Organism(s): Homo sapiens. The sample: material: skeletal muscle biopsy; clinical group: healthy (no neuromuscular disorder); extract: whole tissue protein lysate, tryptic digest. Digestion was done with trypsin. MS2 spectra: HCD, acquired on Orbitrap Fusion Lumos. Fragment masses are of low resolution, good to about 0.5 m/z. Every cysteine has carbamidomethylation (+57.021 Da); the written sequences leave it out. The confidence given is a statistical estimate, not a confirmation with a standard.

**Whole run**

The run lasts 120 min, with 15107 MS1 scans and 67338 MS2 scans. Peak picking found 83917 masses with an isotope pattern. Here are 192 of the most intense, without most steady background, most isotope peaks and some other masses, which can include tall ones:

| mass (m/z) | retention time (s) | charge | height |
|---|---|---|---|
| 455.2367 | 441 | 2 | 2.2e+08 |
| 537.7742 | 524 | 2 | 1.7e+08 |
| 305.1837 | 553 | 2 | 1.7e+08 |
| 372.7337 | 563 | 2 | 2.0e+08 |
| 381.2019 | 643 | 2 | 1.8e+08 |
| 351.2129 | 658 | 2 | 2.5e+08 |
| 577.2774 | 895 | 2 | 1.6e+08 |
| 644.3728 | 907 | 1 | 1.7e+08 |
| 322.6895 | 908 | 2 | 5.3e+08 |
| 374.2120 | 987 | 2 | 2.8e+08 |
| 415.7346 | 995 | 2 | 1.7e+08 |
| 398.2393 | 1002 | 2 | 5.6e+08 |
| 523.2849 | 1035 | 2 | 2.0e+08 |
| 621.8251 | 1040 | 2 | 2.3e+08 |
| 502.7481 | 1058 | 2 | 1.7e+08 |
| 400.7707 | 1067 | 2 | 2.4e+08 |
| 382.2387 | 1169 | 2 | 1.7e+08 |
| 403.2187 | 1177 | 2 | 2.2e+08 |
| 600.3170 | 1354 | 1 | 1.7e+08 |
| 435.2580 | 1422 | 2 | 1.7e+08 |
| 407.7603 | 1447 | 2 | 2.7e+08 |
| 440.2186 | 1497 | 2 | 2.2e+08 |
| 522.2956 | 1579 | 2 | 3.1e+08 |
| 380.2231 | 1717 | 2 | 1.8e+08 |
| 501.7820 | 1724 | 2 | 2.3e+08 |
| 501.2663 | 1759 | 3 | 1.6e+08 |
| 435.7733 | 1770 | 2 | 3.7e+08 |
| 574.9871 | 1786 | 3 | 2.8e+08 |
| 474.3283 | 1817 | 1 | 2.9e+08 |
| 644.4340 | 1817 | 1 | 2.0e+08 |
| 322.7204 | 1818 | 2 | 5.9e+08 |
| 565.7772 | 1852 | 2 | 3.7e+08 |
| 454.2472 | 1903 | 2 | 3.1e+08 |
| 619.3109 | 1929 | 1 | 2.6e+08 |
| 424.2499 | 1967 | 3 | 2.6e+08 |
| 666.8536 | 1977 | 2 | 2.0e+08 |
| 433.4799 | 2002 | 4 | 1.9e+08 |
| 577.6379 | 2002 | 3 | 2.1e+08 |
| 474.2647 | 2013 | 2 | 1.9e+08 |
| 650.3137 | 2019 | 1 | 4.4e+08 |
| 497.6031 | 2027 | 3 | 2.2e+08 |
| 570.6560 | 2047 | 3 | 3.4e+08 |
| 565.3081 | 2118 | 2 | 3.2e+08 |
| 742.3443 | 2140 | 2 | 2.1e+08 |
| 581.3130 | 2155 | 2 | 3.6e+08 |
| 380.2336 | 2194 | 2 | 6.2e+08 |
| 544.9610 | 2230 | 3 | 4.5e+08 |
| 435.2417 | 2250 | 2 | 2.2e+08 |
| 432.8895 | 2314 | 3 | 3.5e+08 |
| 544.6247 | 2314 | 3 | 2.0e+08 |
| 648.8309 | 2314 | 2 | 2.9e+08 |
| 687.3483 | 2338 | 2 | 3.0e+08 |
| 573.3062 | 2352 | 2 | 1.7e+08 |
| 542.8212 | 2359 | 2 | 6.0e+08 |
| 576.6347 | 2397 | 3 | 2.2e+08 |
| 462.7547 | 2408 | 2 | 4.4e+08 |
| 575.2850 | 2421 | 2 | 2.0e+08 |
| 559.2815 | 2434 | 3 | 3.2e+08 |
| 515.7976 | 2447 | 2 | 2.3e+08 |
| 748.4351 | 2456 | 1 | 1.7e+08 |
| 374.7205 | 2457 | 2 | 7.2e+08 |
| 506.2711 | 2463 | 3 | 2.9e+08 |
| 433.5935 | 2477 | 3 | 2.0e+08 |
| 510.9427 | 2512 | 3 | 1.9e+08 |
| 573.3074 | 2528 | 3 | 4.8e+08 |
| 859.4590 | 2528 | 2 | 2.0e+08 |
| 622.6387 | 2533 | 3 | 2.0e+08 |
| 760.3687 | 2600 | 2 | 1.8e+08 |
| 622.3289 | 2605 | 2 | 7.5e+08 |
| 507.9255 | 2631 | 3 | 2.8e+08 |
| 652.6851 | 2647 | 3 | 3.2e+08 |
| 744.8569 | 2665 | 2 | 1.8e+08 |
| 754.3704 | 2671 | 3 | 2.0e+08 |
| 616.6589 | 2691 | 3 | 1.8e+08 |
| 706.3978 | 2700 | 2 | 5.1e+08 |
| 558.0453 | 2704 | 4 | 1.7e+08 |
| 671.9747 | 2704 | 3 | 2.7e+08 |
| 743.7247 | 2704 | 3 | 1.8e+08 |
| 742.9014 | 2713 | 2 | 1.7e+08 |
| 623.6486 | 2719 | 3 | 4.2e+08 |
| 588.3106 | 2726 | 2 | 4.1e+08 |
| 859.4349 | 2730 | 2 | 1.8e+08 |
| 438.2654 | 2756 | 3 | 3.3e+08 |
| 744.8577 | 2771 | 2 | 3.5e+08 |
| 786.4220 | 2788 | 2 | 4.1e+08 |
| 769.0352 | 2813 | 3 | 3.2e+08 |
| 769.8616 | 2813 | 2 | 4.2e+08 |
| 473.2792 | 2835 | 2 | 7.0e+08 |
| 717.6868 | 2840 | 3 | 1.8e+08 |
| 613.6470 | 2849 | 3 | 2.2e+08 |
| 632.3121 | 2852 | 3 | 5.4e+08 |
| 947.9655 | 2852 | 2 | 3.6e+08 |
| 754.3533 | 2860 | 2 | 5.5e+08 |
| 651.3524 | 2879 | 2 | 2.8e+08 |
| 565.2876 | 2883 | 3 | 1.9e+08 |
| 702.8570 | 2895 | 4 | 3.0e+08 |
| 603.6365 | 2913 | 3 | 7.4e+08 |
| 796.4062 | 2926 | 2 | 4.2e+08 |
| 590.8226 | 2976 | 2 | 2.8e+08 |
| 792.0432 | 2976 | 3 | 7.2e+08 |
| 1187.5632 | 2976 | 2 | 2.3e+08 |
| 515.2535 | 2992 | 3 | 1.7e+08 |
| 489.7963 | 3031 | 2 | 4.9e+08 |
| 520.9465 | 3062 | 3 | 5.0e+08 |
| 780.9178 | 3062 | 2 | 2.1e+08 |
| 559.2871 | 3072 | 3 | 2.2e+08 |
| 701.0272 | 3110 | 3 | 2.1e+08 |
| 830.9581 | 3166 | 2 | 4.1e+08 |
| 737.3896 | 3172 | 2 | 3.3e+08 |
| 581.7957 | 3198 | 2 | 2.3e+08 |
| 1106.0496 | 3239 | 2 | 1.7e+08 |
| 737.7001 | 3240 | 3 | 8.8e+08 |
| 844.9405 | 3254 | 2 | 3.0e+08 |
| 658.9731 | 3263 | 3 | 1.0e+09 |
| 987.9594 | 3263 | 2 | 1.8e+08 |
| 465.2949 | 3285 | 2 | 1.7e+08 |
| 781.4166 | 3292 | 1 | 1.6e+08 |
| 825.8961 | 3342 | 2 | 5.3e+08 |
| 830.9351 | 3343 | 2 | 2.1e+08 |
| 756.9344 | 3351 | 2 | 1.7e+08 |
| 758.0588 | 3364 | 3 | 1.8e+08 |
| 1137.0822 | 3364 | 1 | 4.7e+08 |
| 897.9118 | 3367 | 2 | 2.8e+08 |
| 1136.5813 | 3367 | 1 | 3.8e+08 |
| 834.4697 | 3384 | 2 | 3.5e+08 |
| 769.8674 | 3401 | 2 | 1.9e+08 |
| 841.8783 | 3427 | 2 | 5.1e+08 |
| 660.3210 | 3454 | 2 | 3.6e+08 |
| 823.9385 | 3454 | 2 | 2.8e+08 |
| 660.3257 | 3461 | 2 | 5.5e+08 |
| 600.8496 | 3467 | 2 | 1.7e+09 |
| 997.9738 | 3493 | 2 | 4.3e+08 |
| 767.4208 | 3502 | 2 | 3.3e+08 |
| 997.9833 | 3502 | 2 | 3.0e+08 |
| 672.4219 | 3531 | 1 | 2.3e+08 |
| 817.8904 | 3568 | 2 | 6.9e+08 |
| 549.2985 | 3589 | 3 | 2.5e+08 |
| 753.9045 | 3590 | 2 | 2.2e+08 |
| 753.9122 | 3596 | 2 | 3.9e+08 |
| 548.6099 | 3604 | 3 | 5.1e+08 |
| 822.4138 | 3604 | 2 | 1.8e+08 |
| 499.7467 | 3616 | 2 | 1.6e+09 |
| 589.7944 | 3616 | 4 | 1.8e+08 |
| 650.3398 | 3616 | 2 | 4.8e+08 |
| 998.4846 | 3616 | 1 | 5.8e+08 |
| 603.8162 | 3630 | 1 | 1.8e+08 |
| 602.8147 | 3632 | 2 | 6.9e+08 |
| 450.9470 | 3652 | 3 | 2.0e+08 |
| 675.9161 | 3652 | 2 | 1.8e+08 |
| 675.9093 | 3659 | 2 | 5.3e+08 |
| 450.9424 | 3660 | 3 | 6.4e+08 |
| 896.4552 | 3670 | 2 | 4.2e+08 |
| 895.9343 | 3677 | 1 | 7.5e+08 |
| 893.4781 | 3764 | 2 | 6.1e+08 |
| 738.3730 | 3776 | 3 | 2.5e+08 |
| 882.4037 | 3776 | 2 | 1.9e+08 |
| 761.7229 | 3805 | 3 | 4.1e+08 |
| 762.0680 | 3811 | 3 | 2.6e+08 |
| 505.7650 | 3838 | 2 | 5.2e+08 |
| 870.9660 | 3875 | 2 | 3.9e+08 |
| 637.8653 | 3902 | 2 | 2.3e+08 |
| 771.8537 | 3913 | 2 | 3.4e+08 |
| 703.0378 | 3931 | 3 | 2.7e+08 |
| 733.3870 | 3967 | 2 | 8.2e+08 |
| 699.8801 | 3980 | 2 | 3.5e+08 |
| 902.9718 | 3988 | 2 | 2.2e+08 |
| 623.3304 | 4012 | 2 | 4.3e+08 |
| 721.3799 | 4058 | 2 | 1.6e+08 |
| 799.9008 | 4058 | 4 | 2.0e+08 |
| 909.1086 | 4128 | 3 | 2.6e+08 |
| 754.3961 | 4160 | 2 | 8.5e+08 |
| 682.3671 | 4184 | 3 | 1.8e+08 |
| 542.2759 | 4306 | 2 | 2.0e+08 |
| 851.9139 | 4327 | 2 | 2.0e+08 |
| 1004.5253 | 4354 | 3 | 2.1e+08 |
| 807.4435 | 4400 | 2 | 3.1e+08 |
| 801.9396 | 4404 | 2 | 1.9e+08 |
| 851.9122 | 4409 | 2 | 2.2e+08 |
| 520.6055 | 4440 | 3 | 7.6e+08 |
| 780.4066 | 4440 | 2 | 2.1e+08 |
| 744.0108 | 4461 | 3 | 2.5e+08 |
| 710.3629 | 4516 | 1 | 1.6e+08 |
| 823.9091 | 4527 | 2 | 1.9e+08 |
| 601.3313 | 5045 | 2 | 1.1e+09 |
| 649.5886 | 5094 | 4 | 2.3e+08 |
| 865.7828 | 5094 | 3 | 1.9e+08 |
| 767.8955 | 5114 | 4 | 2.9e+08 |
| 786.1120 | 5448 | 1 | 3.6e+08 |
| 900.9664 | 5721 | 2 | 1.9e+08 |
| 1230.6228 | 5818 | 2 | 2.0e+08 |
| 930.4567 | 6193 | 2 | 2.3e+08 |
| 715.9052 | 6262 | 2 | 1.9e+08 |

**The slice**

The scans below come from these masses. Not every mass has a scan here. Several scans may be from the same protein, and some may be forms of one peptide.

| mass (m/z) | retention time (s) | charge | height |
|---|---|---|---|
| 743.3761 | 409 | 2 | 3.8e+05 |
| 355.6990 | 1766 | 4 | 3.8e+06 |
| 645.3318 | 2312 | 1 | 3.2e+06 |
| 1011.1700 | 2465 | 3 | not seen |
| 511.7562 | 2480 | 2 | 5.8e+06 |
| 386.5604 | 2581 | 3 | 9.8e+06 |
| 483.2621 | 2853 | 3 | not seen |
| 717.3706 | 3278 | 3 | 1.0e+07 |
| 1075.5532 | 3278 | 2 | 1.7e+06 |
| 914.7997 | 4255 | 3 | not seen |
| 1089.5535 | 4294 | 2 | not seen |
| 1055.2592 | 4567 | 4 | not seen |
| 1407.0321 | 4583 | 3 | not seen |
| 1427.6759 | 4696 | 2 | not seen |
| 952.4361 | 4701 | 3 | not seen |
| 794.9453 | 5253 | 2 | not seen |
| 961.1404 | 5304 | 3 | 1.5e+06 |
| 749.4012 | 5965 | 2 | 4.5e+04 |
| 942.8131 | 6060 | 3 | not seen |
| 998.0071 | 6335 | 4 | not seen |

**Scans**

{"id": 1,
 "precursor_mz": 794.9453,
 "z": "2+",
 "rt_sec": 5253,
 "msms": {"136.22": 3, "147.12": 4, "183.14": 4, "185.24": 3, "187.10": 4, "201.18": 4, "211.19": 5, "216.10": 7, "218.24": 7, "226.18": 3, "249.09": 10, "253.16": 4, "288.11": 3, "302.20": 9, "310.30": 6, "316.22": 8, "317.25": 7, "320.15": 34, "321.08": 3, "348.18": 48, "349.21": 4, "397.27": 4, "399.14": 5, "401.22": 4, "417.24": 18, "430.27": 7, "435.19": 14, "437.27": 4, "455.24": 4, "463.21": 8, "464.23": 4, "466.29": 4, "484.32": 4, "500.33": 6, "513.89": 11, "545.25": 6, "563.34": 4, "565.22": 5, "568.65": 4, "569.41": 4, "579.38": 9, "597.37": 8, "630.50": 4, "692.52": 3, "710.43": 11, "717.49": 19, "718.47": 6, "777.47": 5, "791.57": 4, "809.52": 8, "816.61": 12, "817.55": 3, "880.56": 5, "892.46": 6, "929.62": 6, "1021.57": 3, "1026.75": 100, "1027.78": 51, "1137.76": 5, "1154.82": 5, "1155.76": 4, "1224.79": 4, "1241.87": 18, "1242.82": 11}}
First choice: (+27.99)-YGVSQPLVSSIIVAK
Chance of being right: 90%
Interpreted peaks: 1026.75 (y10); 1027.78 (y10 13C); 348.18 (b3); 320.15 (a3); 717.49 (y7); 1241.87 (y12); 417.24 (b4-H2O); 435.19 (b4); 816.61 (y8); 513.89 (y10++); 1242.82 (y12 13C); 249.09 (b2); 218.24 (y2); 430.27 (y4); 317.25 (y3); 929.62 (y9); 545.25 (b5-H2O); 718.47 (y7 13C); 1154.82 (y11); 1137.76 (y11-NH3); 1155.76 (y11 13C); 563.34 (b5); 630.50 (y6); 1224.79 (y12-NH3); 147.12 (y1); 201.18 (y2-NH3); 817.55 (y8 13C); 136.22 (imm. Y)

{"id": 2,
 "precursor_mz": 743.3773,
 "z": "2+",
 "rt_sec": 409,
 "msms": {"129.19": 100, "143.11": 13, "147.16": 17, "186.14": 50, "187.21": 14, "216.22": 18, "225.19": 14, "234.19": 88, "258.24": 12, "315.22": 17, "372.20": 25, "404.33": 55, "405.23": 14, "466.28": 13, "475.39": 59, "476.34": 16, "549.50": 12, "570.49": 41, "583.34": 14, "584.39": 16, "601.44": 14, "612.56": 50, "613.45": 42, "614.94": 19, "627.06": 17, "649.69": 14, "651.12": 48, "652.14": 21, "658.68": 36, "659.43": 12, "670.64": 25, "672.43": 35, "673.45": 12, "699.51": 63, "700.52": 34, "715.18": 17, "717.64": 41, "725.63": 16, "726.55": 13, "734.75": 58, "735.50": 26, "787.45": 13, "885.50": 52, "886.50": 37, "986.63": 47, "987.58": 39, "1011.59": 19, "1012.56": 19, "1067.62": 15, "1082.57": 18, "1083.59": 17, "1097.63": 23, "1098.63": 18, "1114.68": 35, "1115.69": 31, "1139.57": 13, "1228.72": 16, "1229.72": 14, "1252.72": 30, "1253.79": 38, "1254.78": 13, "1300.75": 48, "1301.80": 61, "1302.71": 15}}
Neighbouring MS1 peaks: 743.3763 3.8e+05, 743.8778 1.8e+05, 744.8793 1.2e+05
First choice: GKGEQTWSHAGISK
Chance of being right: 99%
Interpreted peaks: 129.19 (y1-H2O); 234.19 (y2); 699.51 (y7); 475.39 (y5); 734.75 (parent-H2O++); 404.33 (y4); 885.50 (y8); 612.56 (y6); 186.14 (b2); 651.12 (y12++); 1300.75 (y12); 986.63 (y9); 570.49 (b11++); 886.50 (y8 13C); 1114.68 (y10); 700.52 (y7 13C); 1115.69 (y10 13C); 1252.72 (b12); 670.64 (b13++); 372.20 (b4); 1097.63 (y10-NH3); 1011.59 (b9); 1098.63 (y10-NH3 13C); 216.22 (y2-H2O); 1082.57 (b10); 715.18 (y13++); 627.06 (b12++); 147.16 (y1); 476.34 (y5 13C); 584.39 (b6-NH3); 583.34 (b6-H2O); 601.44 (b6); 405.23 (y4 13C); 225.19 (b3-H2O); 1139.57 (b11); 787.45 (b7)

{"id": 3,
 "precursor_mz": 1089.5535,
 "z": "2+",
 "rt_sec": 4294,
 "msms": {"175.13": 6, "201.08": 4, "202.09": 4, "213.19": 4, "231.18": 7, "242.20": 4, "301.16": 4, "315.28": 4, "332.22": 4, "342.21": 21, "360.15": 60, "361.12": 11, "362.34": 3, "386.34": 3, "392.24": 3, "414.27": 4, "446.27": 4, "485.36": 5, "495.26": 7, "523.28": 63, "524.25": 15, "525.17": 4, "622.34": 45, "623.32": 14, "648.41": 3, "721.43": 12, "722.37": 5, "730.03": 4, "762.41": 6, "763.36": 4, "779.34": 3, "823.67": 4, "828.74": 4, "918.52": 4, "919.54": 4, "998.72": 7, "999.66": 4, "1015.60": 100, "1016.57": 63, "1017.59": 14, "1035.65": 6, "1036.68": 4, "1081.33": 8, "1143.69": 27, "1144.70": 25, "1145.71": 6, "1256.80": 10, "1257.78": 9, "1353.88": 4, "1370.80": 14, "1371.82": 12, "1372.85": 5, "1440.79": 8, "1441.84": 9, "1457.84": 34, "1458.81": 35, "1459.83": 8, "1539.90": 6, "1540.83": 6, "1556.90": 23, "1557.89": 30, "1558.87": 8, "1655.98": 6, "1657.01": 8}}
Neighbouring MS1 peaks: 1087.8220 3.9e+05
First choice: (+27.99)-TTEYVVSNLKPGVNYYFR
Chance of being right: 90%
Interpreted peaks: 1015.60 (y8); 1016.57 (y8 13C); 523.28 (b4); 360.15 (b3); 622.34 (b5); 1458.81 (y12 13C); 1457.84 (y12); 1143.69 (y9); 1556.90 (y13); 342.21 (b3-H2O); 524.25 (b4 13C); 1370.80 (y11); 623.32 (b5 13C); 721.43 (b6); 1371.82 (y11 13C); 361.12 (b3 13C); 1256.80 (y10); 1257.78 (y10 13C); 1441.84 (y12-NH3 13C); 1440.79 (y12-NH3); 1657.01 (y14 13C); 231.18 (b2); 495.26 (a4); 175.13 (y1); 1655.98 (y14); 1035.65 (b9); 1540.83 (y13-NH3 13C); 1539.90 (y13-NH3); 762.41 (y5); 722.37 (b6 13C); 485.36 (y3); 213.19 (b2-H2O); 918.52 (y7); 1036.68 (b9 13C); 332.22 (a3); 1353.88 (y11-NH3); 828.74 (y14++); 763.36 (y5 13C); 648.41 (y4)

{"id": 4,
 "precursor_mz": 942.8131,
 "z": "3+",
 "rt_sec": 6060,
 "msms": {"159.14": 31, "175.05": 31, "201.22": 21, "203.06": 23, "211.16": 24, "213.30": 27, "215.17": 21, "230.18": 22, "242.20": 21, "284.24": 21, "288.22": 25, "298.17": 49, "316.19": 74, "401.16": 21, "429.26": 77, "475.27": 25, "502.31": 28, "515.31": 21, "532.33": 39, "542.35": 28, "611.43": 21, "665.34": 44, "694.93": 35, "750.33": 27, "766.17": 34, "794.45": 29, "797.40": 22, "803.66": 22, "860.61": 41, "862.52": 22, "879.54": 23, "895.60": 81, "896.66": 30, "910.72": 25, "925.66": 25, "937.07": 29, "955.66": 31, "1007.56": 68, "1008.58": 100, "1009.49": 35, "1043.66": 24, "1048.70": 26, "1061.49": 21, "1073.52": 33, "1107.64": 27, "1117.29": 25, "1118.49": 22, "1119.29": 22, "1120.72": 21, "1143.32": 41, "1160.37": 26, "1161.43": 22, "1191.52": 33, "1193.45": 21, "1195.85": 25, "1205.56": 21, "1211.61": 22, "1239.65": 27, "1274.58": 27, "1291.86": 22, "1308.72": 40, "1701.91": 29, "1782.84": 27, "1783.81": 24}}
First choice: (+27.99)-TSVILSWTKPDFDGGSVITEYVVER
Chance of being right: 80%
Other contenders: TS(+27.99)VILSWTKPDFDGGSVITEYVVER 5%
Interpreted peaks, assuming the first: 1008.58 (y8); 895.60 (y7); 429.26 (b4); 316.19 (b3); 298.17 (b3-H2O); 665.34 (y5); 860.61 (b16++); 1143.32 (y20++); 1308.72 (y12); 1009.49 (y8 13C); 159.14 (imm. W); 175.05 (y1); 896.66 (y7 13C); 1701.91 (b16-H2O); 794.45 (y6); 937.07 (parent-H2O+++); 502.31 (y4); 542.35 (b5); 1239.65 (b11-NH3); 1782.84 (y16); 1107.64 (y9); 288.22 (a3); 1783.81 (y16 13C); 797.40 (b7-H2O); 215.17 (b4++); 611.43 (b6-H2O)

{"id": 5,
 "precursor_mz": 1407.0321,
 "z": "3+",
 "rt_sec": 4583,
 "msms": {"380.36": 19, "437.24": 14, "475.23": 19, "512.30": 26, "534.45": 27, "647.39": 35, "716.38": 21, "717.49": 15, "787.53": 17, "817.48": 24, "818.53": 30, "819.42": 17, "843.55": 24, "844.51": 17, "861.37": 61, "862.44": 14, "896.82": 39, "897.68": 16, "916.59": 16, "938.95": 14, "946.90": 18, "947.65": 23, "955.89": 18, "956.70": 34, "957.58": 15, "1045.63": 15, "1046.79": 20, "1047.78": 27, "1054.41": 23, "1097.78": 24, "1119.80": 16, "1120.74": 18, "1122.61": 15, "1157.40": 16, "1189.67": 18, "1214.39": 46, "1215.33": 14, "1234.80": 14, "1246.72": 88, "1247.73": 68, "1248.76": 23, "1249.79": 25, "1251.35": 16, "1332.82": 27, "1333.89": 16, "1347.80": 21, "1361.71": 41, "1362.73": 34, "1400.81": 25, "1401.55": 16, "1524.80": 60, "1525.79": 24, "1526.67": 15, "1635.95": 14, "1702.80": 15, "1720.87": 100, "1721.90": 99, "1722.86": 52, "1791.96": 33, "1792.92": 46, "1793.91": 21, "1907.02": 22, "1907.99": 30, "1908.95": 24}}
First choice: IPGPPGKPVIYNVTSDGMSLTWDAPVYDGGSEVTGFHVEK isolated at M+2
Chance of being right: 98%
Interpreted peaks: 1720.87 (y16); 1721.90 (y16 13C); 1246.72 (y12); 1247.73 (y12 13C); 861.37 (y24+++ or y16++); 1524.80 (y14); 1361.71 (y13); 896.82 (y17++); 647.39 (b7); 956.70 (b10); 1362.73 (y13 13C); 1791.96 (y17); 818.53 (b16++); 1907.99 (y18 13C); 1332.82 (b13); 512.30 (y4); 1400.81 (parent-H2O+++); 1097.78 (y20++); 843.55 (b9); 1525.79 (y14 13C); 817.48 (y7); 1907.02 (y18); 716.38 (y6); 1189.67 (y11); 844.51 (b9 13C); 1333.89 (b13 13C); 1119.80 (b11); 916.59 (y8); 1702.80 (y16-H2O); 1045.63 (y9); 957.58 (b10 13C); 1635.95 (b16)

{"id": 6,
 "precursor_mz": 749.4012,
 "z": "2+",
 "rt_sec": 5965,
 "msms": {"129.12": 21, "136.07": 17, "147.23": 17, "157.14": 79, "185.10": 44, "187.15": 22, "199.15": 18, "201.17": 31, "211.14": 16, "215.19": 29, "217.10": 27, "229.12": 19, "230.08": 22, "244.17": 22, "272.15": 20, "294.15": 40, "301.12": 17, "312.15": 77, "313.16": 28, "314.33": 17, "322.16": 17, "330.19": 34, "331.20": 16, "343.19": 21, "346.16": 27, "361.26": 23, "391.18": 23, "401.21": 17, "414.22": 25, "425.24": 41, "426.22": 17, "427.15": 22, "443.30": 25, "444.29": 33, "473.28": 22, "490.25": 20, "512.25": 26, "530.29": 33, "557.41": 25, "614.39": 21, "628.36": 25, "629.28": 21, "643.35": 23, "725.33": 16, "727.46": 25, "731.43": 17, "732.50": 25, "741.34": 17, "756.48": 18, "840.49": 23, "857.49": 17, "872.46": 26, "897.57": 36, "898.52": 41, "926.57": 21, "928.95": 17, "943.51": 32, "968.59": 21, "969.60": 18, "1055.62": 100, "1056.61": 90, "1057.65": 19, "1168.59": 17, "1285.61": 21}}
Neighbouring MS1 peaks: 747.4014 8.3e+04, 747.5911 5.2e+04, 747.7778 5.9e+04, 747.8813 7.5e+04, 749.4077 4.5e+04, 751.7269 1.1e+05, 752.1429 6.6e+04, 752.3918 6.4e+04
First choice: (+27.99)-VTTISAGLIYEFR
Chance of being right: 85%
Interpreted peaks: 1055.62 (y9); 157.14 (y1-H2O); 312.15 (b3-H2O); 425.24 (b4-H2O); 897.57 (y7); 330.19 (b3); 530.29 (b5); 201.17 (a2); 512.25 (b5-H2O); 443.30 (b4); 727.46 (y5); 840.49 (y6); 614.39 (y4); 968.59 (y8); 229.12 (b2); 136.07 (imm. Y); 322.16 (y2); 1168.59 (y10); 211.14 (b2-H2O)

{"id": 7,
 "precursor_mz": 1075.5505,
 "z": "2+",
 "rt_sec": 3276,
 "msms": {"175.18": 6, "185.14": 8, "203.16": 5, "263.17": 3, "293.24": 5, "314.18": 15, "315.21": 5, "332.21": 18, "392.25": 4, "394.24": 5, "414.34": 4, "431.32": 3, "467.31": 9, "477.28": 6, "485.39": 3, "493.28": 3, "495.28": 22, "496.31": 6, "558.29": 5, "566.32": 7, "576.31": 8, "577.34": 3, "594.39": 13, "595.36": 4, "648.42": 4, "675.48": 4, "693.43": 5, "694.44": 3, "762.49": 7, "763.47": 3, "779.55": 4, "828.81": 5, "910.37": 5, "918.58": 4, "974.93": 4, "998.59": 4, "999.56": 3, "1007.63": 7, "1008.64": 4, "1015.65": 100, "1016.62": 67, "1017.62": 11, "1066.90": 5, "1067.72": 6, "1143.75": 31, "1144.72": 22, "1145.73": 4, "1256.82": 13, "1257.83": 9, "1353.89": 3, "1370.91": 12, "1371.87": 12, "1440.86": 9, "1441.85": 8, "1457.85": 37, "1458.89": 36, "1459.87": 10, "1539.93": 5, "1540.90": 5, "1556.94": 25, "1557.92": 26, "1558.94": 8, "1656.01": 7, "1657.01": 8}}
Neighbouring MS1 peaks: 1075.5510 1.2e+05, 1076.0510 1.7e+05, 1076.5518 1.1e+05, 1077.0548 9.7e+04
Compared with scan 3, the neutral mass is about 28.01 Da lighter. The peaks in common include scan 3's y8, y9, y10, y11, y12, y13, y14 and y14++. Shifted by that mass: scan 3's b2 to 203.16, b3 to 332.21, b4 to 495.28, b5 to 594.39, b6 to 693.43.
First choice: TTEYVVSNLKPGVNYYFR
Chance of being right: 99%
Interpreted peaks: 1015.65 (y8); 1016.62 (y8 13C); 1457.85 (y12); 1458.89 (y12 13C); 1143.75 (y9); 1557.92 (y13 13C); 1556.94 (y13); 495.28 (b4); 1144.72 (y9 13C); 332.21 (b3); 314.18 (b3-H2O); 594.39 (b5); 1256.82 (y10); 1370.91 (y11); 1257.83 (y10 13C); 1440.86 (y12-NH3); 467.31 (a4 or y3-H2O); 1657.01 (y14 13C); 576.31 (b5-H2O); 185.14 (b2-H2O); 1441.85 (y12-NH3 13C); 566.32 (a5); 1007.63 (b9); 1656.01 (y14); 477.28 (b4-H2O); 496.31 (b4 13C); 1540.90 (y13-NH3 13C); 693.43 (b6); 1539.93 (y13-NH3); 203.16 (b2); 828.81 (y14++); 1008.64 (b9 13C); 998.59 (y8-NH3); 675.48 (b6-H2O); 595.36 (b5 13C); 918.58 (y7); 648.42 (y4); 485.39 (y3); 1353.89 (y11-NH3); 999.56 (y8-NH3 13C); 694.44 (b6 13C)

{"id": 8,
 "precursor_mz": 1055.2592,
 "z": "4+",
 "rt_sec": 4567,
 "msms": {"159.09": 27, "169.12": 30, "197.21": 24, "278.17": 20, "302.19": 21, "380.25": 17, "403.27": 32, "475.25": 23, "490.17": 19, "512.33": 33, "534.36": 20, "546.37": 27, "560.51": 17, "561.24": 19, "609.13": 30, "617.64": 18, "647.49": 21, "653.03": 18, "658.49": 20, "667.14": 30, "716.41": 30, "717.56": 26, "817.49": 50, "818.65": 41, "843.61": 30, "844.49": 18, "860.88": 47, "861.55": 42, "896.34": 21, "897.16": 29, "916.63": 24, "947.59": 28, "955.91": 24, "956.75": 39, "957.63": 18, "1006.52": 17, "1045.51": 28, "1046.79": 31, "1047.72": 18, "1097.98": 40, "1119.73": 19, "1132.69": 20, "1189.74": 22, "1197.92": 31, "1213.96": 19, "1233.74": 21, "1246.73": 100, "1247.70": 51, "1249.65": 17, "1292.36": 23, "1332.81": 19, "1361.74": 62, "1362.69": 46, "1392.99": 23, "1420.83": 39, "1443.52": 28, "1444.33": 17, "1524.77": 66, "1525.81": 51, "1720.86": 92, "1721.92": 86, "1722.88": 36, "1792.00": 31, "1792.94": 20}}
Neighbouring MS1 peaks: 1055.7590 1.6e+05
First choice: none found

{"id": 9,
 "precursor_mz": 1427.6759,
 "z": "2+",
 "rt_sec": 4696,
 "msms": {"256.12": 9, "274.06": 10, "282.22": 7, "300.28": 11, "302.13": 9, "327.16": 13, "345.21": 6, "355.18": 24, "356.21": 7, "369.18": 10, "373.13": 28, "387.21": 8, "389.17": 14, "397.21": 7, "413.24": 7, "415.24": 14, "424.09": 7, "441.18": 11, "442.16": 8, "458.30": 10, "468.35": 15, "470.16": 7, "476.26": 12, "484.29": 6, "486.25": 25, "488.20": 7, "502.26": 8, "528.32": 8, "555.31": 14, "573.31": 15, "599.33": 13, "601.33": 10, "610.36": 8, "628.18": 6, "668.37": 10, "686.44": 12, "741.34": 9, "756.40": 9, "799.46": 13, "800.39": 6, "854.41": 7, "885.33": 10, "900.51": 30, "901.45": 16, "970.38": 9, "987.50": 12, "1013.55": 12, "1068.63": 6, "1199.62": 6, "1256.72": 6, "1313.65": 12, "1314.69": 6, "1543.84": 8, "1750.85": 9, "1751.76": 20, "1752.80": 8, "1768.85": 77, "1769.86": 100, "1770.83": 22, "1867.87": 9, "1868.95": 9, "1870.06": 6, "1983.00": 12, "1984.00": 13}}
First choice: ADSVILSWDVPEDNGGGEITCYSIEK
Chance of being right: 90%
Interpreted peaks: 1769.86 (y16 13C); 1768.85 (y16); 900.51 (y7); 373.13 (b4); 486.25 (b5); 355.18 (b4-H2O); 1751.76 (y16-NH3); 901.45 (y7 13C); 468.35 (b5-H2O); 389.17 (y3); 599.33 (b6); 799.46 (y6); 1984.00 (y18 13C); 1313.65 (y12); 1983.00 (y18); 987.50 (b9); 686.44 (b7); 1013.55 (y8); 476.26 (y4); 885.33 (y16++); 668.37 (b7-H2O); 274.06 (b3); 458.30 (a5 or y4-H2O); 256.12 (b3-H2O); 1868.95 (y17 13C); 1750.85 (y16-H2O); 1867.87 (y17); 1752.80 (y16-NH3 13C); 356.21 (b4-H2O 13C); 854.41 (b8-H2O); 1256.72 (y11); 1068.63 (b10-H2O); 345.21 (a4); 1314.69 (y12 13C); 800.39 (y6 13C); 1199.62 (y10)

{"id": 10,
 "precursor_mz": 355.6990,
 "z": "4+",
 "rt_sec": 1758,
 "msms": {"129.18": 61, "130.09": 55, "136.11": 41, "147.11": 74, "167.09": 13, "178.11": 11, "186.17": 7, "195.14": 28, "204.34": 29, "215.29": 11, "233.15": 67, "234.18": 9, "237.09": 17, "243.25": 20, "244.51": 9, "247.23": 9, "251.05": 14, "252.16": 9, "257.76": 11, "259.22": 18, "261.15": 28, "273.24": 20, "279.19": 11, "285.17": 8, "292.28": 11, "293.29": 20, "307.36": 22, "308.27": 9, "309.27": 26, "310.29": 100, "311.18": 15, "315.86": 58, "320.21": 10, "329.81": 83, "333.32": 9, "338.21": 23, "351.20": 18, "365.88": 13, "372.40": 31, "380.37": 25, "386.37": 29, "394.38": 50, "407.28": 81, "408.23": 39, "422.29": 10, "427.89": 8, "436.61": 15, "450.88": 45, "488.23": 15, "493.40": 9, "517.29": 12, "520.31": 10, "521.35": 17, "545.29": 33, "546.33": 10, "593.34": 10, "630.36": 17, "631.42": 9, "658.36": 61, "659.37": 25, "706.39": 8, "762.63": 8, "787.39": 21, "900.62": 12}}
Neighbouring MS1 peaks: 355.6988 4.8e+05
First choice: IGHNVHLELPYK
Chance of being right: 99%
Interpreted peaks: 310.29 (y2); 329.81 (b6++); 407.28 (y3); 147.11 (y1); 129.18 (y1-H2O); 658.36 (b6); 136.11 (imm. Y); 204.34 (y3++); 386.37 (b7++); 261.15 (b5++ or y4++); 659.37 (b6 13C); 521.35 (b5); 900.62 (b8); 292.28 (y2-H2O); 422.29 (b4); 520.31 (y4); 762.63 (y6)

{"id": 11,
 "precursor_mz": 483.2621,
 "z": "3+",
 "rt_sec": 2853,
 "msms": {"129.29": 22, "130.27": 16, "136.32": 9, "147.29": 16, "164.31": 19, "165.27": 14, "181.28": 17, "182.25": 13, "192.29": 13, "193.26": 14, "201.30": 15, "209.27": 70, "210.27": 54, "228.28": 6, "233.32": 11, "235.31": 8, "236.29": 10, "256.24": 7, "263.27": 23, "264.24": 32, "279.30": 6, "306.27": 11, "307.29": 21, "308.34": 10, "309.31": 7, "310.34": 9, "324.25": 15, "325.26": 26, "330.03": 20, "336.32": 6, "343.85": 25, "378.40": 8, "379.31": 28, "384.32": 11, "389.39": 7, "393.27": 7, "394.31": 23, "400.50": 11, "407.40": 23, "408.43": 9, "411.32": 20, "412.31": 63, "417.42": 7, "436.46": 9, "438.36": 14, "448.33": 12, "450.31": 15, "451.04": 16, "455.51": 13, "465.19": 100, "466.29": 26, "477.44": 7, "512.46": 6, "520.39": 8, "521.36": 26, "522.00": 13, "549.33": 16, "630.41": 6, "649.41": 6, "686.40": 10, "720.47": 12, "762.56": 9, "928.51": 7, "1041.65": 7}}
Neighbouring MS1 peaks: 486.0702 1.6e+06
Relative to scan 10, this peptide measures about 28.00 Da heavier. The peaks in common include that scan's y1, y2, y3, y4 and y6. Shifted by that mass, divided by the ion's charge: that scan's b5 to 549.33, b6 to 686.40, b6++ to 343.85, b7++ to 400.50, b8 to 928.51.
First choice: (+27.99)-IGHNVHLELPYK
Chance of being right: 80%
Interpreted peaks: 465.19 (b8++); 325.26 (y5++); 521.36 (b9++ or a5); 343.85 (b6++); 407.40 (y3); 129.29 (y1-H2O); 181.28 (b2-H2O); 549.33 (b5); 147.29 (y1); 450.31 (b4 or y7++); 400.50 (b7++); 686.40 (b6); 310.34 (y2); 136.32 (imm. Y); 436.46 (y11+++); 762.56 (y6); 520.39 (y4); 1041.65 (b9); 417.42 (y10+++); 477.44 (parent-H2O+++); 389.39 (y3-H2O); 928.51 (b8); 336.32 (b3); 512.46 (b9-H2O++); 649.41 (y5)

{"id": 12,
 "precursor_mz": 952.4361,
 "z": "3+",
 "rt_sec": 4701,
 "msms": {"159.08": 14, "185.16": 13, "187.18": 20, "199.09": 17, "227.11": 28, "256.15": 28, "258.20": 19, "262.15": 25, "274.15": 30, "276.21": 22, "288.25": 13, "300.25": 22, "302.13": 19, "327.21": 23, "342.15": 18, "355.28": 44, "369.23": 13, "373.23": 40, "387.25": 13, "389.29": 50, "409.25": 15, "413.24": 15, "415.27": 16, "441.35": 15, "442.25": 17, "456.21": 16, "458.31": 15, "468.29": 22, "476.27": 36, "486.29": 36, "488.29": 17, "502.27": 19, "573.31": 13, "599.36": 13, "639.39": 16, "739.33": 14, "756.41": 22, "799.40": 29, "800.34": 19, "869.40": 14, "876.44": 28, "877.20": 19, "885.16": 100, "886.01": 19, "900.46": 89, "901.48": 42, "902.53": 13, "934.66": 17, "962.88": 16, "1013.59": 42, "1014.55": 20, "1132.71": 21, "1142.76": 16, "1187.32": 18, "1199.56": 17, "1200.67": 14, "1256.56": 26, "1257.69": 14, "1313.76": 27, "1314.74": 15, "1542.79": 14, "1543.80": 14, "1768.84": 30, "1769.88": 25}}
Relative to scan 9, the neutral mass is about 0.95 Da heavier. Recurring here: that scan's y4, y6, y7, y8, y10, y11, y12 and y16++.
First choice: ADSVILSWDVPEDN(+0.98)GGGEITCYSIEK
Chance of being right: 75%
Interpreted peaks: 885.16 (y16++); 900.46 (y7); 389.29 (y3); 355.28 (b4-H2O); 901.48 (y7 13C); 1013.59 (y8); 373.23 (b4); 486.29 (b5); 476.27 (y4); 274.15 (b3); 799.40 (y6); 256.15 (b3-H2O); 876.44 (y16-H2O++); 1313.76 (y12); 1256.56 (y11); 276.21 (y2); 468.29 (b5-H2O); 300.25 (b6++); 1014.55 (y8 13C); 187.18 (b2); 800.34 (y6 13C); 258.20 (y2-H2O); 1199.56 (y10); 639.39 (y5); 458.31 (y4-H2O or a5); 1314.74 (y12 13C); 1542.79 (b14); 1257.69 (y11 13C); 1200.67 (y10 13C); 599.36 (b6)

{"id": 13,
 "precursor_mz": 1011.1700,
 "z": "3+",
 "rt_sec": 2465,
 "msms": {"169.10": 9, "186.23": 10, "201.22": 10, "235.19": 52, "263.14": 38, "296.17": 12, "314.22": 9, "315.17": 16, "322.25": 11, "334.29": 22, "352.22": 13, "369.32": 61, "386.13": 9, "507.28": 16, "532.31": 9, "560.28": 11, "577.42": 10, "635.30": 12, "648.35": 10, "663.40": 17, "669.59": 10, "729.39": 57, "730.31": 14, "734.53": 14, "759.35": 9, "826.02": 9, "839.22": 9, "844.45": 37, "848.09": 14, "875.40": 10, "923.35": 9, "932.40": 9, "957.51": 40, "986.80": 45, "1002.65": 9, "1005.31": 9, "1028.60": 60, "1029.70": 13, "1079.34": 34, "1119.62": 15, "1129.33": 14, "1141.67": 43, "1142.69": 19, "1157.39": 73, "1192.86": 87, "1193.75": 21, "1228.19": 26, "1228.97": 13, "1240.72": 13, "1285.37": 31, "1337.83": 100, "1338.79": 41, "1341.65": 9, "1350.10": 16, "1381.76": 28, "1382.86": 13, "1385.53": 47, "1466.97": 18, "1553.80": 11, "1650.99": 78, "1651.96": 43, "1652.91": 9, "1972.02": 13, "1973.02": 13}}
First choice: VYAENAAGVGKPSHPSEPVLAIDACEPPR
Chance of being right: 99%
Interpreted peaks: 1337.83 (y12); 1192.86 (y23++); 1650.99 (y15); 1157.39 (y22++); 369.32 (y3); 1028.60 (y9); 729.39 (y6); 235.19 (a2); 1385.53 (y27++); 986.80 (y18++); 1651.96 (y15 13C); 1141.67 (y10); 1338.79 (y12 13C); 957.51 (y8); 263.14 (b2); 844.45 (y7); 1079.34 (y20++); 1285.37 (y25++); 1381.76 (b14); 1228.19 (y24++); 334.29 (b3); 1142.69 (y10 13C); 1466.97 (y28++); 1350.10 (y26++); 1119.62 (y21-H2O++); 848.09 (b17++); 730.31 (y6 13C); 352.22 (y3-NH3); 1972.02 (y18); 1029.70 (y9 13C); 1382.86 (b14 13C); 1973.02 (y18 13C); 1240.72 (y11); 560.28 (b5-NH3); 1553.80 (y14); 875.40 (b9); 669.59 (y12++); 577.42 (b5); 648.35 (b6); 1002.65 (b20++); 759.35 (b8-NH3); 839.22 (b17-H2O++); 826.02 (y15++); 1005.31 (parent-H2O+++); 932.40 (b10)

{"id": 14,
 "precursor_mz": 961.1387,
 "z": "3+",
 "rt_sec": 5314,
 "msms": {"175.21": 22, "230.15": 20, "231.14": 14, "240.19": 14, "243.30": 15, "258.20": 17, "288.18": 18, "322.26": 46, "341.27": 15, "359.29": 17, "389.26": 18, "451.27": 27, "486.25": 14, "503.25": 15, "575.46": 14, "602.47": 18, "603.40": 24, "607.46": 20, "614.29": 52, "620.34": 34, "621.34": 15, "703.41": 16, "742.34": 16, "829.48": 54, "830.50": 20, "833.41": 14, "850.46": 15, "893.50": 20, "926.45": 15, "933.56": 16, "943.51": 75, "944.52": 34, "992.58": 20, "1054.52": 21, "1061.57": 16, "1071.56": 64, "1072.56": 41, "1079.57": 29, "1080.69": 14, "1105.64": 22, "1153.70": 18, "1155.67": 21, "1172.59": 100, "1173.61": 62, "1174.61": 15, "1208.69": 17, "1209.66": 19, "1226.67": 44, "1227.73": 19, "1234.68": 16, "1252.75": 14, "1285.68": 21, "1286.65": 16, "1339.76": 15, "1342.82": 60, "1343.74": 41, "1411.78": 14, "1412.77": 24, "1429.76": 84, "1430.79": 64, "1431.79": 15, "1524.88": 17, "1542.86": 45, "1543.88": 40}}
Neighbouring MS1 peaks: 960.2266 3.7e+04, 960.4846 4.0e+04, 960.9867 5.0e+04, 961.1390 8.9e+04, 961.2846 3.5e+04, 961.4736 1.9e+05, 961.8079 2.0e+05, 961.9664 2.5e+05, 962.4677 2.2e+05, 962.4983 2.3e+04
First choice: ASFTNVTETQFIISGLTQNSQYEFR
Chance of being right: 99%
Interpreted peaks: 1172.59 (y9); 1429.76 (y12); 943.51 (y7); 1071.56 (y8); 1430.79 (y12 13C); 1173.61 (y9 13C); 1342.82 (y11); 829.48 (y6); 614.29 (y4); 322.26 (y2); 1542.86 (y13); 1226.67 (b11); 1343.74 (y11 13C); 1072.56 (y8 13C); 1543.88 (y13 13C); 620.34 (b6); 944.52 (y7 13C); 1079.57 (b10); 451.27 (y3); 603.40 (b6-NH3); 175.21 (y1); 1285.68 (y10); 1054.52 (y8-NH3); 1155.67 (y9-NH3); 830.50 (y6 13C); 1209.66 (b11-NH3); 1227.73 (b11 13C); 389.26 (b4-H2O); 288.18 (b3-H2O); 1208.69 (b11-H2O); 742.34 (y5); 703.41 (b7-H2O); 1061.57 (b10-H2O or b20-H2O++); 933.56 (b9-H2O); 1286.65 (y10 13C); 926.45 (y7-NH3); 621.34 (b6 13C); 503.25 (b5-H2O); 850.46 (b8); 1339.76 (b12); 1080.69 (b10 13C); 833.41 (b8-NH3)

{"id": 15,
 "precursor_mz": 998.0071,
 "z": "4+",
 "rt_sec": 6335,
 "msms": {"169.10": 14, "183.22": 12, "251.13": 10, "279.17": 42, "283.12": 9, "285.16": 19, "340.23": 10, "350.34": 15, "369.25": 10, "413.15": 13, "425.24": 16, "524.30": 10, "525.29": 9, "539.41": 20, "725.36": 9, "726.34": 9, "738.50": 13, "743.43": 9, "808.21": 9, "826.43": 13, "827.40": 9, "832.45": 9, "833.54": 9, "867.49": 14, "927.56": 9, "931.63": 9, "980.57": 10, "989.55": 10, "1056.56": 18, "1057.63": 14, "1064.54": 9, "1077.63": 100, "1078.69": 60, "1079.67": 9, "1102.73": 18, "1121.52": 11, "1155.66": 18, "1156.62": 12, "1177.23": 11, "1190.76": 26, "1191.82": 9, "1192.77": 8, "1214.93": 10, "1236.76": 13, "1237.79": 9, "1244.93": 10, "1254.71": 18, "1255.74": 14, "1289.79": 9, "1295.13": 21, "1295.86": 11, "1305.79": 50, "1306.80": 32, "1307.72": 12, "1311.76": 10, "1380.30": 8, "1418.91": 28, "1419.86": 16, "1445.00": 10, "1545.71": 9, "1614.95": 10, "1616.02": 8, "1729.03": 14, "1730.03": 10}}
First choice: NAVGSISNPSEVVGPITCIDSYGGPVIDLPLEYTEVVK
Chance of being right: 90%
Interpreted peaks: 1077.63 (y9); 1078.69 (y9 13C); 1305.79 (y11); 1306.80 (y11 13C); 1418.91 (y12); 1190.76 (y10); 539.41 (y9++); 285.16 (b3); 1155.66 (b12); 1254.71 (b13); 1056.56 (b11); 1419.86 (y12 13C); 169.10 (b2-NH3); 1057.63 (b11 13C); 1255.74 (b13 13C); 1729.03 (y16); 867.49 (y7); 1236.76 (b25++ or b13-H2O); 738.50 (y6); 1156.62 (b12 13C); 980.57 (y8); 1311.76 (b14); 1614.95 (y14); 524.30 (b6-H2O); 1730.03 (y16 13C); 1191.82 (y10 13C); 808.21 (y14++); 743.43 (b8); 726.34 (b8-NH3); 725.36 (b8-H2O); 927.56 (b10); 1616.02 (y14 13C)

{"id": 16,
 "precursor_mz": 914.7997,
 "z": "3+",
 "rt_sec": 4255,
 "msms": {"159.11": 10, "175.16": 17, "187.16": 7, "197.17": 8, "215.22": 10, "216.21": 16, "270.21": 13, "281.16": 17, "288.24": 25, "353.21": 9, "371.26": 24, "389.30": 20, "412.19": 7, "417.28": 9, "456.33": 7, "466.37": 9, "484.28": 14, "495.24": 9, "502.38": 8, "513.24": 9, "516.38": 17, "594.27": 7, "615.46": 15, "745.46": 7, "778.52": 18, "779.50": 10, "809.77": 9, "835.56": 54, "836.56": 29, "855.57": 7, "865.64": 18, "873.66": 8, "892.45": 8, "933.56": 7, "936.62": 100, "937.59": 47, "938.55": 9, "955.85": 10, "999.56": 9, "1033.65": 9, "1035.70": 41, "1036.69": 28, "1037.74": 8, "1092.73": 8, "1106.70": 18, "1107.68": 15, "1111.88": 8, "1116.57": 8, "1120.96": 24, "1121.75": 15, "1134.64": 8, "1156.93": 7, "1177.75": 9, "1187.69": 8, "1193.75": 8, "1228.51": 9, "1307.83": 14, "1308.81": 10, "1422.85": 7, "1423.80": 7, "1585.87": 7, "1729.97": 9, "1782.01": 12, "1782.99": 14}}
First choice: unidentified

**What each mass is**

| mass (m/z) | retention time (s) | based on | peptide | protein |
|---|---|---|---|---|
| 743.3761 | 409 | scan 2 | GKGEQTWSHAGISK | TTN |
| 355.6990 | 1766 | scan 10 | IGHNVHLELPYK | TTN |
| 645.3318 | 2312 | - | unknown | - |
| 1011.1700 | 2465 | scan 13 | VYAENAAGVGKPSHPSEPVLAIDACEPPR | TTN |
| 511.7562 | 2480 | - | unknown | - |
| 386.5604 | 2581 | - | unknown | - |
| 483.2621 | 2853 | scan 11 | (+27.99)-IGHNVHLELPYK (uncertain) | TTN, if the peptide is right |
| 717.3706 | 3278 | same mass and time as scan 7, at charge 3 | TTEYVVSNLKPGVNYYFR | TTN |
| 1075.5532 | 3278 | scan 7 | TTEYVVSNLKPGVNYYFR | TTN |
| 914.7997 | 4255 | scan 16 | unknown | - |
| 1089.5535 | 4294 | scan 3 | (+27.99)-TTEYVVSNLKPGVNYYFR | TTN |
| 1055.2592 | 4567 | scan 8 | unknown | - |
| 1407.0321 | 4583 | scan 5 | IPGPPGKPVIYNVTSDGMSLTWDAPVYDGGSEVTGFHVEK isolated at M+2 | TTN |
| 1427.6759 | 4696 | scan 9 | ADSVILSWDVPEDNGGGEITCYSIEK | TTN |
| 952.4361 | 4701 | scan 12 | ADSVILSWDVPEDN(+0.98)GGGEITCYSIEK (uncertain) | TTN, if the peptide is right |
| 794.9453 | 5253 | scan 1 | (+27.99)-YGVSQPLVSSIIVAK | TTN |
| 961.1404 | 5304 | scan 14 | ASFTNVTETQFIISGLTQNSQYEFR | TTN |
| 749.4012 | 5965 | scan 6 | (+27.99)-VTTISAGLIYEFR | TTN |
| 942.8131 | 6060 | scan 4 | (+27.99)-TSVILSWTKPDFDGGSVITEYVVER (site uncertain) | TTN |
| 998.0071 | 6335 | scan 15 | NAVGSISNPSEVVGPITCIDSYGGPVIDLPLEYTEVVK | TTN |

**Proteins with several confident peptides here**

- Scans 1, 2, 3, 4, 5, 6, 7, 9, 10, 13, 14 and 15: 11 peptides of Titin (TTN, Q8WZ42). These scans cover residues 27658-27699, 27744-27768, 27773-27810, 28151-28168, 28404-28428, 28430-28443, 28504-28515, 28598-28623, 28664-28678 and 28683-28722 of its 34350 residues. Scans 11 and 12 may belong here too.